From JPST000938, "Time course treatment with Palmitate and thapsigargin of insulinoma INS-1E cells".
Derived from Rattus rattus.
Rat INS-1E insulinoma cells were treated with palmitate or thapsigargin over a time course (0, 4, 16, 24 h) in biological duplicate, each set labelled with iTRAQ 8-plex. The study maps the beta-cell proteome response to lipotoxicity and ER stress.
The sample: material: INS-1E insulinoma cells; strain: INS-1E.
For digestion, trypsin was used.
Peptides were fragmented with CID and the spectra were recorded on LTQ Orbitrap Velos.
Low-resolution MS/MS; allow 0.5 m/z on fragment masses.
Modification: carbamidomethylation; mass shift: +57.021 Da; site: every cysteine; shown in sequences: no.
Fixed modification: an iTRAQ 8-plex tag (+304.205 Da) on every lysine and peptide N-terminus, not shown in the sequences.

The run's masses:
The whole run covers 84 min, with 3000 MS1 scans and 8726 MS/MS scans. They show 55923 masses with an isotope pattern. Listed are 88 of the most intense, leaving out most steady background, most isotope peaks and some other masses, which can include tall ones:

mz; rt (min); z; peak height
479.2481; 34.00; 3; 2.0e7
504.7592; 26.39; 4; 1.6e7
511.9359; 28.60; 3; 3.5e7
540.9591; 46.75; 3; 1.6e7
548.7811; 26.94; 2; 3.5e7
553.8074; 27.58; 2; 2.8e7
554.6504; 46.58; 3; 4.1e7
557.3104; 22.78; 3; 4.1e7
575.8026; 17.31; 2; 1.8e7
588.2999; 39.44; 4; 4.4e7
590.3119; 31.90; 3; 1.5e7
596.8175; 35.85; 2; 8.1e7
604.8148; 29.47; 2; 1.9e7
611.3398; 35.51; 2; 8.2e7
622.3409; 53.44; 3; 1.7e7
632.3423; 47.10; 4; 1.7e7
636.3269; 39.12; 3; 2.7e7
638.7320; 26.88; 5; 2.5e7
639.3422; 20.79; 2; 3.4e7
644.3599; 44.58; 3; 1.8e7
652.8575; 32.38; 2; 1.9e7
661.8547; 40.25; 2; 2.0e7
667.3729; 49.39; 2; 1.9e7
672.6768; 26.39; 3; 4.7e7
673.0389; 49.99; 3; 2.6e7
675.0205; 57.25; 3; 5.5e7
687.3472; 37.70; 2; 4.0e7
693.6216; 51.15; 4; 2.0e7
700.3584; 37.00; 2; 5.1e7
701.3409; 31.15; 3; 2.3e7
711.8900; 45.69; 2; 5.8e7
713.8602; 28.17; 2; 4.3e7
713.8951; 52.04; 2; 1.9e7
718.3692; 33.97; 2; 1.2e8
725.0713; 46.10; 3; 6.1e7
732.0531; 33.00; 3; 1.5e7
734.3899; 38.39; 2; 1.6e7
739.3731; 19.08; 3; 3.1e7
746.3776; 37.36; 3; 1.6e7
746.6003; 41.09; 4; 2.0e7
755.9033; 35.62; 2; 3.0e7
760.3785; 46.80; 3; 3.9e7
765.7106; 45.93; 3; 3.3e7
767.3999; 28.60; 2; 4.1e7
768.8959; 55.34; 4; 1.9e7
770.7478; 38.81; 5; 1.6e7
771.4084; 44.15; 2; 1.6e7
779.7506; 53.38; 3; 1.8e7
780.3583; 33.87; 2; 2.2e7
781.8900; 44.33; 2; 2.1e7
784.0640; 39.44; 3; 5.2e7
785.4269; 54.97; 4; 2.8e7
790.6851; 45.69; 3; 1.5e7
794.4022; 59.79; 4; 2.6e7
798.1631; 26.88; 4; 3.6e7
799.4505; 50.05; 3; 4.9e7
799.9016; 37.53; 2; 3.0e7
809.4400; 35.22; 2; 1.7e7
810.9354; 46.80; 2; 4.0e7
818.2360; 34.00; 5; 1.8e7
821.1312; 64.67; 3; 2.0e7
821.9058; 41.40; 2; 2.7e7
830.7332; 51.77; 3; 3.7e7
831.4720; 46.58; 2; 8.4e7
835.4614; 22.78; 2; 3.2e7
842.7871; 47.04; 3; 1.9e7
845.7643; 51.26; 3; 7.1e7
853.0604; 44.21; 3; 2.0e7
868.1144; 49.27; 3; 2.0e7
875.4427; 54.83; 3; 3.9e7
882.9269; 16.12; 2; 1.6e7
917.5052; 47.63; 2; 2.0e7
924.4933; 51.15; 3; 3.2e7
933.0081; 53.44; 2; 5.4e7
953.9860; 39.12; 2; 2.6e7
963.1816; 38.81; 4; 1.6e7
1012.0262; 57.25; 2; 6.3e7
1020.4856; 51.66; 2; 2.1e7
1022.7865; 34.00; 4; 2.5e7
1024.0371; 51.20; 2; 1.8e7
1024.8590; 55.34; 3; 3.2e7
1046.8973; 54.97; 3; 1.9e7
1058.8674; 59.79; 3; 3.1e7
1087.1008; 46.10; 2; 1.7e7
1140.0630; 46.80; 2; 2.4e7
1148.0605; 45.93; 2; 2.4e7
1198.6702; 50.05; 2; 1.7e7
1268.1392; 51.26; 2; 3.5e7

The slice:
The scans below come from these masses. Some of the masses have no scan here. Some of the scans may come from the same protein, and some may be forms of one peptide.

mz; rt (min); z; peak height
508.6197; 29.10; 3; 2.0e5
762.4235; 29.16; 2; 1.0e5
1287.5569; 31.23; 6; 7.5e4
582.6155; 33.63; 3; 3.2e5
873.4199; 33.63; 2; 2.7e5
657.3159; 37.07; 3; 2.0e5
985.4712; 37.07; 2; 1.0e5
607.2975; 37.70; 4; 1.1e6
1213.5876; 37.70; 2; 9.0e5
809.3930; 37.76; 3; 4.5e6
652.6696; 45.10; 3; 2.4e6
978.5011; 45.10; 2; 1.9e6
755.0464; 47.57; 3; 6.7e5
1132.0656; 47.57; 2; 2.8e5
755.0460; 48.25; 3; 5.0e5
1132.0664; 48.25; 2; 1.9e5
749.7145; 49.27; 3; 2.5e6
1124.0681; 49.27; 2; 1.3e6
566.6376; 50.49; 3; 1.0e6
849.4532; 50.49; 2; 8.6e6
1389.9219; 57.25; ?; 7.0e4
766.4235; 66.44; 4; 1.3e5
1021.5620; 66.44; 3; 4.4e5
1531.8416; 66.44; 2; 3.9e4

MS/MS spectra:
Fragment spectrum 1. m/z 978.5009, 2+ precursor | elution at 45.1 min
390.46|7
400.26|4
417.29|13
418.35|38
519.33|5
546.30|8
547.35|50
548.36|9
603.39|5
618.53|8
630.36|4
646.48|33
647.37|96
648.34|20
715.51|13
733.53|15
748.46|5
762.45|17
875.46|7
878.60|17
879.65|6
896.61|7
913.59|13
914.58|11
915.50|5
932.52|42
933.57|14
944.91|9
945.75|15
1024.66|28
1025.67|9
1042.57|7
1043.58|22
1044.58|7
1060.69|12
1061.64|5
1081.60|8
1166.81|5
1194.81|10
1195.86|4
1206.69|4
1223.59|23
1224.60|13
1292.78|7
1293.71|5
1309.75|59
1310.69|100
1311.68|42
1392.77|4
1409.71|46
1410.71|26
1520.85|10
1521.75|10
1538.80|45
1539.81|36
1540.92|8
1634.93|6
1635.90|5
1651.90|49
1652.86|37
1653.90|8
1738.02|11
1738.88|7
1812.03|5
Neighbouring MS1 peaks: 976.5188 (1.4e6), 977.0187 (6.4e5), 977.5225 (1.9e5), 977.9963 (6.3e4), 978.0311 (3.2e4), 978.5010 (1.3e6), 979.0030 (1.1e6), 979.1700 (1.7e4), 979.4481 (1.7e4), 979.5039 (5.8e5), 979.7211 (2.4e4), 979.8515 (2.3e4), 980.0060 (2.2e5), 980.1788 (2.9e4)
Interpreted peaks:
y3 417.29
y4 546.30
y5 647.37
y6 762.45
y7 875.46
y8 932.52
y9 1060.69
y10 1223.59
y11 1310.69
y12 1409.71
y13 1538.80
b1 418.35
b2 547.35
b3 646.48
b4 733.53
b5 896.61
b6 1024.66
b7 1081.60
b8 1194.81
b9 1309.75
b12 1653.90
y3-NH3 400.26
y5-NH3 630.36
y9-H2O 1042.57
y9-NH3 1043.58
y10-NH3 1206.69
y10-H2O^2 603.39
y13-H2O 1520.85
b4-H2O 715.51
b5-H2O 878.60
a1 390.46
a2 519.33
a3 618.53
a8 1166.81
b2 isotope 548.36
y5 isotope 648.34
b5-H2O isotope 879.65
y8 isotope 933.57
b6 isotope 1025.67
y9-NH3 isotope 1044.58
y9 isotope 1061.64
b8 isotope 1195.86
y10 isotope 1224.60
y11 isotope 1311.68
Call: LEVSYQGLDTENQR
Confidence: almost certain, 99%

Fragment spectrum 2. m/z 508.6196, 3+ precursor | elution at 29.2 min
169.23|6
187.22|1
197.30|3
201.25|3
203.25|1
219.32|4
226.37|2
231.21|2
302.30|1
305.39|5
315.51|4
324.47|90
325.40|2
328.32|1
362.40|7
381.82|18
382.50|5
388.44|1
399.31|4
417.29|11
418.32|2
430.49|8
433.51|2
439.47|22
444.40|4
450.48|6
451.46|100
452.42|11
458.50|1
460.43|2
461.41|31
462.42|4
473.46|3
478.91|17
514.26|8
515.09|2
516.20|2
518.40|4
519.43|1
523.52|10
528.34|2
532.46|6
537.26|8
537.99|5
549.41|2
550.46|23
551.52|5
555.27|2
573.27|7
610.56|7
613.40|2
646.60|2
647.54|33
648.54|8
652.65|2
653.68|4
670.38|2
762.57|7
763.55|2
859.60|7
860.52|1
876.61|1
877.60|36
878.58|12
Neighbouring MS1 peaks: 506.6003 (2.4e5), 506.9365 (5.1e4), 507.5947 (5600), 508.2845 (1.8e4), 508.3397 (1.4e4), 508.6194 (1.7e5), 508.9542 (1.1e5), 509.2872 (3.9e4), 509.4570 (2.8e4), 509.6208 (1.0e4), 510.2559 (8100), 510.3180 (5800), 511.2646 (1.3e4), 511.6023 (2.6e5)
Interpreted peaks:
y1 451.46
y2 550.46
y3 647.54
y5 877.60
b1 362.40
b2 461.41
b3 518.40
b4^2 324.47
b8^2 537.26
y7-H2O^2 523.52
b7-H2O^2 478.91
y4^2 or b5^2 381.82
y5^2 or b6^2 439.47
y1 isotope 452.42
b2 isotope 462.42
b3 isotope 519.43
y2 isotope 551.52
y3 isotope 648.54
y5 isotope 878.58
Call: GVGEDDPVK
Confidence: almost certain, 99%

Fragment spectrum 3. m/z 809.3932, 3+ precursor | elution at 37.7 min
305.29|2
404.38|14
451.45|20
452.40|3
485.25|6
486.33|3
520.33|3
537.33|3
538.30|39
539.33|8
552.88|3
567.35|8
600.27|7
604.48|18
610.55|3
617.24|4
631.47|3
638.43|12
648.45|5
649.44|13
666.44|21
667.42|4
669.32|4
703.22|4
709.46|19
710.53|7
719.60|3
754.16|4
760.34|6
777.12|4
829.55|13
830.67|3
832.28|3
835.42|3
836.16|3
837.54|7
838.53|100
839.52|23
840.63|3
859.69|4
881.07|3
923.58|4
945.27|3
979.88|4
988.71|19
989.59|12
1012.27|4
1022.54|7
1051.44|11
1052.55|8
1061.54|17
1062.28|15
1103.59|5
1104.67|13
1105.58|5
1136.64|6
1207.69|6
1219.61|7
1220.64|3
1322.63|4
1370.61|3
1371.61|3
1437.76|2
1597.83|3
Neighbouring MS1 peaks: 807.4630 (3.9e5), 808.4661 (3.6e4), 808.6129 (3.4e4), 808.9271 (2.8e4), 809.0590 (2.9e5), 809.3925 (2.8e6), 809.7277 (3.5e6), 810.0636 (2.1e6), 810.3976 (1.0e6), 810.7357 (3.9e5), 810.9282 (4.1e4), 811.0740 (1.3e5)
Interpreted peaks:
y1 451.45
y2 538.30
y3 666.44
y4 829.55
y5 989.59
y6 1104.67
y6^2 552.88
y7 1219.61
b1 404.38
b2 567.35
b3 638.43
b4 709.46
b5 838.53
b7 1022.54
b8 1136.64
b9 1207.69
b9^2 604.48
b10 1322.63
b11 1437.76
b11^2 719.60
b12 1597.83
b13^2 881.07
b15^2 988.71
y2-H2O 520.33
y3-H2O 648.45
y3-NH3 649.44
y1 isotope 452.40
y3 isotope 667.42
y4 isotope 830.67
b5 isotope 839.52
y6 isotope 1105.58
y7 isotope 1220.64
Call: VYAAEPSNADDCYQSK
Confidence: almost certain, 99%

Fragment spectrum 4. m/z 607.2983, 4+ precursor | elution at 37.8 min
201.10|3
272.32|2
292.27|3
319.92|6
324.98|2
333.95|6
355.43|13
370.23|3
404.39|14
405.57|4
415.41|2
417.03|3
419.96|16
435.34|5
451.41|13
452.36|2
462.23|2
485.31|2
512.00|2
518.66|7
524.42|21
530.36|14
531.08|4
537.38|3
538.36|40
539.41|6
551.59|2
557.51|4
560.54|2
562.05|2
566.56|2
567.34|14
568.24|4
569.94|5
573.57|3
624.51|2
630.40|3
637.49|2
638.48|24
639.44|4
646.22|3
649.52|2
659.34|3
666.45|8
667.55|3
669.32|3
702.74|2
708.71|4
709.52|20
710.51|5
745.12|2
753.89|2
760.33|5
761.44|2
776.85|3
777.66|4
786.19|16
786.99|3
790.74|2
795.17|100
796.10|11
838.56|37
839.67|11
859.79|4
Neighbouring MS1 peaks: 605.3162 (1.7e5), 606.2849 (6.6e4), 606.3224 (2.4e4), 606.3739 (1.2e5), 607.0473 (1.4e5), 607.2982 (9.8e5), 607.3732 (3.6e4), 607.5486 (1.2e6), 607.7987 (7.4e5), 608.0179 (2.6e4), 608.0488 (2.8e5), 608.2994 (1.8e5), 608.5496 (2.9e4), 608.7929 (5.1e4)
Same neutral mass as scan 3, in a different charge state and at about the same time. Shared peaks include that scan's b1, b2, b3, b4, b5, y1, y2 and y3.
Interpreted peaks:
y1 451.41
y2 538.36
y3 666.45
y11^2 795.17
b1 404.39
b2 567.34
b3 638.48
b4 709.52
b4^2 355.43
b5 838.56
b5^2 419.96
b1 isotope 405.57
y1 isotope 452.36
b2 isotope 568.24
b3 isotope 639.44
y3 isotope 667.55
b5 isotope 839.67
Call: VYAAEPSNADDCYQSK
Confidence: almost certain, 99%

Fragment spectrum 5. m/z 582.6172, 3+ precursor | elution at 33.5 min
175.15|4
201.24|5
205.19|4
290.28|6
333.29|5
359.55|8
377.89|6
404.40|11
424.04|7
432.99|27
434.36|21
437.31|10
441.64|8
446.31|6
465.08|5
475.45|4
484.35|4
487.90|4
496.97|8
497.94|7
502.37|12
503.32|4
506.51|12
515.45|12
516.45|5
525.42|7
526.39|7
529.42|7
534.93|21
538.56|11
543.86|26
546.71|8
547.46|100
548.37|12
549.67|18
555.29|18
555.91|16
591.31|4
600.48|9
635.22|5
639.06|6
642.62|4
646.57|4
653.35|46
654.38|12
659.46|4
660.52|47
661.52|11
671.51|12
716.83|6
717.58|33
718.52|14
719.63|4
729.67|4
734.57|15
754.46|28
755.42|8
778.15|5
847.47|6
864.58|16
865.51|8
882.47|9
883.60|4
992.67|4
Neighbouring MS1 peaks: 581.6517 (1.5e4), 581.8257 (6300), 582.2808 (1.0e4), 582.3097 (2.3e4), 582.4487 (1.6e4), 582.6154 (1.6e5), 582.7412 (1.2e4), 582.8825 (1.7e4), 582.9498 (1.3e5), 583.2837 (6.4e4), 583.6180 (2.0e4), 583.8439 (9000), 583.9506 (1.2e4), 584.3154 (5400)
Interpreted peaks:
y1 175.15
y2 290.28
y3 437.31
y5 653.35
y6 754.46
y6^2 377.89
y7 882.47
y7^2 441.64
y8^2 515.45
y9^2 543.86
y10^2 600.48
b1 434.36
b3 660.52
b4 717.58
b5 864.58
b6 992.67
b6^2 496.97
y8-H2O^2 506.51
y9-H2O^2 534.93
b2-H2O 529.42
b6-H2O^2 487.90
b7-H2O^2 538.56
y7-H2O^2 or b5^2 432.99
b2 or b7^2 547.46
y5 isotope 654.38
b3 isotope 661.52
b4 isotope 718.52
y6 isotope 755.42
b5 isotope 865.51
y7 isotope 883.60
Call: EILGM[+15.9949]QTSEM[+15.9949]DR
Confidence: almost certain, 99%

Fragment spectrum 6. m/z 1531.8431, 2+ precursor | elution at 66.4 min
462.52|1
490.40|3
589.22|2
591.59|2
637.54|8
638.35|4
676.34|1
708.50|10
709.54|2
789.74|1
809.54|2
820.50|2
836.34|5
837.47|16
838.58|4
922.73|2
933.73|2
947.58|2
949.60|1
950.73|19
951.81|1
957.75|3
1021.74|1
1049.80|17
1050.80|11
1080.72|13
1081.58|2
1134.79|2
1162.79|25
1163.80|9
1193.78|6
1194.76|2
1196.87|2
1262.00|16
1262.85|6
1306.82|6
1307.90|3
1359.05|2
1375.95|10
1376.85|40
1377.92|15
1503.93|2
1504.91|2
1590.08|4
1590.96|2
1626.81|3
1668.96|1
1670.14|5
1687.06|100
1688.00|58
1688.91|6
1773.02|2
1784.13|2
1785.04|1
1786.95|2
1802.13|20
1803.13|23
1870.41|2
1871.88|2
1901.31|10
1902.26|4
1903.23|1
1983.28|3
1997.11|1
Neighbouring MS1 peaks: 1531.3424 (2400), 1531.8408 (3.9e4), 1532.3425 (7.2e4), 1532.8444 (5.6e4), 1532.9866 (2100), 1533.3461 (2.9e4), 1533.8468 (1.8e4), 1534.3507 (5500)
Interpreted peaks:
y5 589.22
y9 1080.72
y10 1193.78
y11 1306.82
y14 1590.08
y15 1687.06
y16 1802.13
y17 1901.31
b2 490.40
b3 637.54
b4 708.50
b5 837.47
b6 950.73
b7 1049.80
b8 1162.79
b9 1262.00
b10 1376.85
b16 1983.28
y15-NH3 1670.14
b5-NH3 820.50
b10-H2O 1359.05
a6 922.73
a8 1134.79
b3 isotope 638.35
b4 isotope 709.54
b5 isotope 838.58
b6 isotope 951.81
b7 isotope 1050.80
y9 isotope 1081.58
b8 isotope 1163.80
y10 isotope 1194.76
b9 isotope 1262.85
y11 isotope 1307.90
b10 isotope 1377.92
y14 isotope 1590.96
y15 isotope 1688.00
y16 isotope 1803.13
y17 isotope 1902.26
Call: ANFAELVLVDPSPVLIYQISPSETR
Confidence: almost certain, 99%

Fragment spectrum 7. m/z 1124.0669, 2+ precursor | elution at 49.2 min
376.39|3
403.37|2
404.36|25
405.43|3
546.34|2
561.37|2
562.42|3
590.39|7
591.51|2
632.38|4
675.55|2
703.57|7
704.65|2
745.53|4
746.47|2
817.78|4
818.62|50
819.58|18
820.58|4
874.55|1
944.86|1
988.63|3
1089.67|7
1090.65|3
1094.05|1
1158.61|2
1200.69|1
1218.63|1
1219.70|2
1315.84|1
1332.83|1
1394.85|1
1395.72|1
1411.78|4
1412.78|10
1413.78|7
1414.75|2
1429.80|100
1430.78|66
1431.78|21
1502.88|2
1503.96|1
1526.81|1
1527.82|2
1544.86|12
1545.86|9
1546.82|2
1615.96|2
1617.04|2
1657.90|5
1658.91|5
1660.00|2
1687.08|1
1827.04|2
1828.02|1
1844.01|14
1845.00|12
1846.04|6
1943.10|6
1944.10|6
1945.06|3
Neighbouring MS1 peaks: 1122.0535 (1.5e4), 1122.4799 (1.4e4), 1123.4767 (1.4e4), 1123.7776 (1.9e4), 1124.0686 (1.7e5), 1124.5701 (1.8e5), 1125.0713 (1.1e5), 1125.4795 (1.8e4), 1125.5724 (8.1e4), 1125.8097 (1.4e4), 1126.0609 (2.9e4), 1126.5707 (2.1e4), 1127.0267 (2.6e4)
Interpreted peaks:
y5 561.37
y6 632.38
y7 745.53
y9 988.63
y10 1089.67
y13 1429.80
y14 1544.86
y15 1657.90
y16 1844.01
b1 404.36
b2 590.39
b3 703.57
b4 818.62
b7 1158.61
b10 1502.88
b11 1615.96
b12 1687.08
y11-H2O 1200.69
y13-H2O 1411.78
y13-NH3 1412.78
y14-H2O 1526.81
y14-NH3 1527.82
y16-NH3 1827.04
a2 562.42
a3 675.55
b1 isotope 405.43
b2 isotope 591.51
b3 isotope 704.65
y7 isotope 746.47
b4 isotope 819.58
y10 isotope 1090.65
y13-NH3 isotope 1413.78
y13 isotope 1430.78
b10 isotope 1503.96
y14 isotope 1545.86
b11 isotope 1617.04
y15 isotope 1658.91
y16-NH3 isotope 1828.02
y16 isotope 1845.00
Call: VWLDPNETNEIANANSR
Confidence: almost certain, 99%

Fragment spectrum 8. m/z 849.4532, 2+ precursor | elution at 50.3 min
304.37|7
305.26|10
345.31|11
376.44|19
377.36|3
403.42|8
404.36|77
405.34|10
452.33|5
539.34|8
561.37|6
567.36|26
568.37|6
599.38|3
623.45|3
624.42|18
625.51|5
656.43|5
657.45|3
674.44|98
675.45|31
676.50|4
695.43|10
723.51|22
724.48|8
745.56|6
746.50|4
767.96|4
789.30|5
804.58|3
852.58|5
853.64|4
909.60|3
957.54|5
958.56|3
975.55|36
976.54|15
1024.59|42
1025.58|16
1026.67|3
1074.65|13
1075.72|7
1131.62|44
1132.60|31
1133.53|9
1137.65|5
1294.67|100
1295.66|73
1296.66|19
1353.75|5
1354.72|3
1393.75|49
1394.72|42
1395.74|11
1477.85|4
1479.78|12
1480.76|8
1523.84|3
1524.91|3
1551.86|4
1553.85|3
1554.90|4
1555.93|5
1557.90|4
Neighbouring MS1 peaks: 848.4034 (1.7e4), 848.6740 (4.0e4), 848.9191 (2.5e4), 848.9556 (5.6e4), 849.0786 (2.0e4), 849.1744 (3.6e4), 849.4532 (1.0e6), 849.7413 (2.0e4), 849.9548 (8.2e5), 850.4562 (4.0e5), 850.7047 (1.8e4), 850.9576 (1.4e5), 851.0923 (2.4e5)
Interpreted peaks:
y3 345.31
y5 561.37
y6 674.44
y9 975.55
y10 1074.65
y11 1131.62
y12 1294.67
b1 404.36
b2 567.36
b3 624.42
b4 723.51
b5 852.58
b6 909.60
b7 1024.59
b8 1137.65
b10 1353.75
b12 1523.84
y6-H2O 656.43
y9-H2O 957.54
a1 376.44
a2 539.34
a4 695.43
b1 isotope 405.34
b2 isotope 568.37
b3 isotope 625.51
y6 isotope 675.45
b4 isotope 724.48
y9 isotope 976.54
b7 isotope 1025.58
y10 isotope 1075.72
y11 isotope 1132.60
y12 isotope 1295.66
b10 isotope 1354.72
b12 isotope 1524.91
Call: VYGVEGDLSEVAR
Confidence: almost certain, 99%

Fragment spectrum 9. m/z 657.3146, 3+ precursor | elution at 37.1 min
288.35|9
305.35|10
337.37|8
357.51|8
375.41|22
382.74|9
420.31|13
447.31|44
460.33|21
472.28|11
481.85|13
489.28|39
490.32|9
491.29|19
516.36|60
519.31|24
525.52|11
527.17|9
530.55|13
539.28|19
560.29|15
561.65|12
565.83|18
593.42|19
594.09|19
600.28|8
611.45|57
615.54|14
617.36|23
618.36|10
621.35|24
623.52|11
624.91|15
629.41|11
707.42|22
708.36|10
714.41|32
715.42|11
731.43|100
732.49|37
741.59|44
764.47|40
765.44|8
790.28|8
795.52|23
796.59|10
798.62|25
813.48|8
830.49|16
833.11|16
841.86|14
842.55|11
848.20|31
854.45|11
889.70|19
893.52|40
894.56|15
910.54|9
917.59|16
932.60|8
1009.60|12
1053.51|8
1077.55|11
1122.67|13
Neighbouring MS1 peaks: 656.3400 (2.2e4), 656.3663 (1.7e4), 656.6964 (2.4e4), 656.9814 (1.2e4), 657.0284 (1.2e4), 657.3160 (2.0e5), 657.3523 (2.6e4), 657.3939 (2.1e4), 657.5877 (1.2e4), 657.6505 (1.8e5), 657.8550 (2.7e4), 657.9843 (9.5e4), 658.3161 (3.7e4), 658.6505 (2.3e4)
Interpreted peaks:
y2 288.35
y3 375.41
y4 489.28
y5 617.36
y6 731.43
y7 830.49
y8 917.59
y9 1077.55
y9^2 539.28
b1 420.31
b2 491.29
b4 764.47
b5 893.52
b5^2 447.31
b6 1053.51
b10^2 741.59
b11^2 798.62
b12^2 841.86
y4-NH3 472.28
y6-NH3 714.41
y7-NH3 813.48
b8-H2O^2 611.45
b12-H2O^2 833.11
y4 isotope 490.32
y5 isotope 618.36
y6-NH3 isotope 715.42
y6 isotope 732.49
b4 isotope 765.44
b5 isotope 894.56
Call: N[+0.9840]ACIECSVNQNSIR
Confidence: almost certain, 98%

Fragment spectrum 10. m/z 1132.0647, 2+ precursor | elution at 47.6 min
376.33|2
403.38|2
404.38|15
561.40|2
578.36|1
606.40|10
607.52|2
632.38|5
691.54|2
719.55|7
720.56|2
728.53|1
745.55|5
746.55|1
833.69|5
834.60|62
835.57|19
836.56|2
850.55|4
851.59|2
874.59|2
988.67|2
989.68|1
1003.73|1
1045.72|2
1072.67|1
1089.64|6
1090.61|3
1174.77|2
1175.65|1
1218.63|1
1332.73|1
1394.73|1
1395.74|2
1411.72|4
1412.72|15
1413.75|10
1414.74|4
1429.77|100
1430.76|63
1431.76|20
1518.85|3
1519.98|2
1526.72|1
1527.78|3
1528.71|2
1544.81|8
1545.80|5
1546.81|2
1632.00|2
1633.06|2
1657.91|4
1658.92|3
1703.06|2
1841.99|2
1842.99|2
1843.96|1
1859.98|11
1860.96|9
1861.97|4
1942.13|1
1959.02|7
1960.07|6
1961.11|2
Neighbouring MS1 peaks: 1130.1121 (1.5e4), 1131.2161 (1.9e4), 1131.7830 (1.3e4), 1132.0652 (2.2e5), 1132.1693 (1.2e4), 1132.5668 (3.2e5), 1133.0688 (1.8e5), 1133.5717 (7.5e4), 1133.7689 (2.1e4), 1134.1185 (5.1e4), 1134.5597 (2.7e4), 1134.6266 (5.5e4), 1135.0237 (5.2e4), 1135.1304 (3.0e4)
Against scan 7, the neutral mass is about 16.00 Da heavier. Shared peaks include that scan's b1, y5, y6, y7, y10, y13, y14 and y15. Moved by the same mass: that scan's b2 to 606.40, b3 to 719.55, b4 to 834.60, b10 to 1518.85, b11 to 1632.00.
Interpreted peaks:
y3 376.33
y5 561.40
y6 632.38
y7 745.55
y10 1089.64
y13 1429.77
y14 1544.81
y15 1657.91
y16 1859.98
b1 404.38
b2 606.40
b3 719.55
b4 834.60
b10 1518.85
b11 1632.00
b12 1703.06
y13-H2O 1411.72
y13-NH3 1412.72
y14-NH3 1527.78
y16-H2O 1841.99
y16-NH3 1842.99
a3 691.54
b2 isotope 607.52
b3 isotope 720.56
y7 isotope 746.55
b4 isotope 835.57
y10 isotope 1090.61
y13-NH3 isotope 1413.75
y13 isotope 1430.76
b10 isotope 1519.98
y14-NH3 isotope 1528.71
y14 isotope 1545.80
b11 isotope 1633.06
y15 isotope 1658.92
y16-NH3 isotope 1843.96
y16 isotope 1860.96
Call: VW[+15.9949]LDPNETNEIANANSR
Confidence: highly likely, 90%

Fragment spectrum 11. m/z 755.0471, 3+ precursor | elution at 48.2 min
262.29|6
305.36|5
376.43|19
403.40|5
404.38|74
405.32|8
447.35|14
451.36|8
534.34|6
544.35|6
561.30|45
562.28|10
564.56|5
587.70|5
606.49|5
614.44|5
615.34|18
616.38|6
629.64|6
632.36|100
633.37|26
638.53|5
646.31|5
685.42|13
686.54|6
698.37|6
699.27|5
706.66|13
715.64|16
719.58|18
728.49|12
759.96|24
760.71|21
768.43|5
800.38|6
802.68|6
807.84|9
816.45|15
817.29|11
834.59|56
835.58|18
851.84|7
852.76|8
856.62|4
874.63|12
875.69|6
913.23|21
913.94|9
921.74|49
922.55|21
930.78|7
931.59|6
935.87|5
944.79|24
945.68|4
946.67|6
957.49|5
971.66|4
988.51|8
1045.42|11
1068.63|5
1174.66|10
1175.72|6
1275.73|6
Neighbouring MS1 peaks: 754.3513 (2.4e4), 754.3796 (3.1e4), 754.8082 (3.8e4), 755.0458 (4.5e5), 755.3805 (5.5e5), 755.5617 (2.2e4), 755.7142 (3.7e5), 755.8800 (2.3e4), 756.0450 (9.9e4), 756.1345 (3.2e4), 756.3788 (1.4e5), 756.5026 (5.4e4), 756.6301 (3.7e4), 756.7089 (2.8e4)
The same neutral mass as scan 10, at another charge. The peaks in common include scan 10's b1, b2, b3, b4, y5 and y6.
Interpreted peaks:
y2 262.29
y4 447.35
y5 561.30
y6 632.36
y8 874.63
y9 988.51
y13^2 715.64
b1 404.38
b2 606.49
b3 719.58
b4 834.59
b7 1174.66
b8 1275.73
b8^2 638.53
b10^2 759.96
b11^2 816.45
b14^2 944.79
b16^2 1045.42
y5-NH3 544.35
y6-H2O 614.44
y6-NH3 615.34
y7-NH3 728.49
y13-H2O^2 706.66
y16-H2O^2 921.74
a1 or y3 376.43
b1 isotope 405.32
y5 isotope 562.28
y6-NH3 isotope 616.38
y6 isotope 633.37
b4 isotope 835.58
y8 isotope 875.69
b7 isotope 1175.72
Call: VW[+15.9949]LDPNETNEIANANSR
Confidence: highly likely, 90%

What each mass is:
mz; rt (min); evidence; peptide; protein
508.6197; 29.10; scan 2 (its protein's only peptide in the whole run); GVGEDDPVK; Ibtk (rests on one peptide)
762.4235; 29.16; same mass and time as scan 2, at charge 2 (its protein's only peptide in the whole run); GVGEDDPVK; Ibtk (rests on one peptide)
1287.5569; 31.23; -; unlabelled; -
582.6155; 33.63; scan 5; EILGM[+15.9949]QTSEM[+15.9949]DR; Etl4
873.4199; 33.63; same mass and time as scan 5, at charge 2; EILGM[+15.9949]QTSEM[+15.9949]DR; Etl4
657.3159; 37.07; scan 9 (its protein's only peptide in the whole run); N[+0.9840]ACIECSVNQNSIR; Atxn10 (rests on one peptide)
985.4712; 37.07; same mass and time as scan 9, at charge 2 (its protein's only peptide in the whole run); N[+0.9840]ACIECSVNQNSIR; Atxn10 (rests on one peptide)
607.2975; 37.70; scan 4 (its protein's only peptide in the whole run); VYAAEPSNADDCYQSK; Srr (rests on one peptide)
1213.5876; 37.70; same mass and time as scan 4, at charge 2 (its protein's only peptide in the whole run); VYAAEPSNADDCYQSK; Srr (rests on one peptide)
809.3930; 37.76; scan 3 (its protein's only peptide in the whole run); VYAAEPSNADDCYQSK; Srr (rests on one peptide)
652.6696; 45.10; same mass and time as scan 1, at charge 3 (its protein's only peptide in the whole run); LEVSYQGLDTENQR; Ccdc88a (rests on one peptide)
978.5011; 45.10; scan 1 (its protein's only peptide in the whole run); LEVSYQGLDTENQR; Ccdc88a (rests on one peptide)
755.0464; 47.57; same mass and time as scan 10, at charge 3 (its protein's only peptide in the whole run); VW[+15.9949]LDPNETNEIANANSR; Rpl19 (rests on one peptide)
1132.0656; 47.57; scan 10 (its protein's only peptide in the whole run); VW[+15.9949]LDPNETNEIANANSR; Rpl19 (rests on one peptide)
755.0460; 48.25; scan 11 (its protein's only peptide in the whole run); VW[+15.9949]LDPNETNEIANANSR; Rpl19 (rests on one peptide)
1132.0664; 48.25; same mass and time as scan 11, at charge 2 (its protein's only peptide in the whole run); VW[+15.9949]LDPNETNEIANANSR; Rpl19 (rests on one peptide)
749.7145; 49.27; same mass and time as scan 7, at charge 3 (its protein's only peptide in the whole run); VWLDPNETNEIANANSR; Rpl19 (rests on one peptide)
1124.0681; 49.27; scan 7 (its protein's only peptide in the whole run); VWLDPNETNEIANANSR; Rpl19 (rests on one peptide)
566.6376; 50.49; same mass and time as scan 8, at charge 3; VYGVEGDLSEVAR; Mvd
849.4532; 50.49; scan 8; VYGVEGDLSEVAR; Mvd
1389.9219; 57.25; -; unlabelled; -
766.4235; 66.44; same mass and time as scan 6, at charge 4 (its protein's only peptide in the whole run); ANFAELVLVDPSPVLIYQISPSETR; Sqle (rests on one peptide)
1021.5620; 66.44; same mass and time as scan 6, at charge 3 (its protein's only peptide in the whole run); ANFAELVLVDPSPVLIYQISPSETR; Sqle (rests on one peptide)
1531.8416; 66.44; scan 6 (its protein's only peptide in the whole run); ANFAELVLVDPSPVLIYQISPSETR; Sqle (rests on one peptide)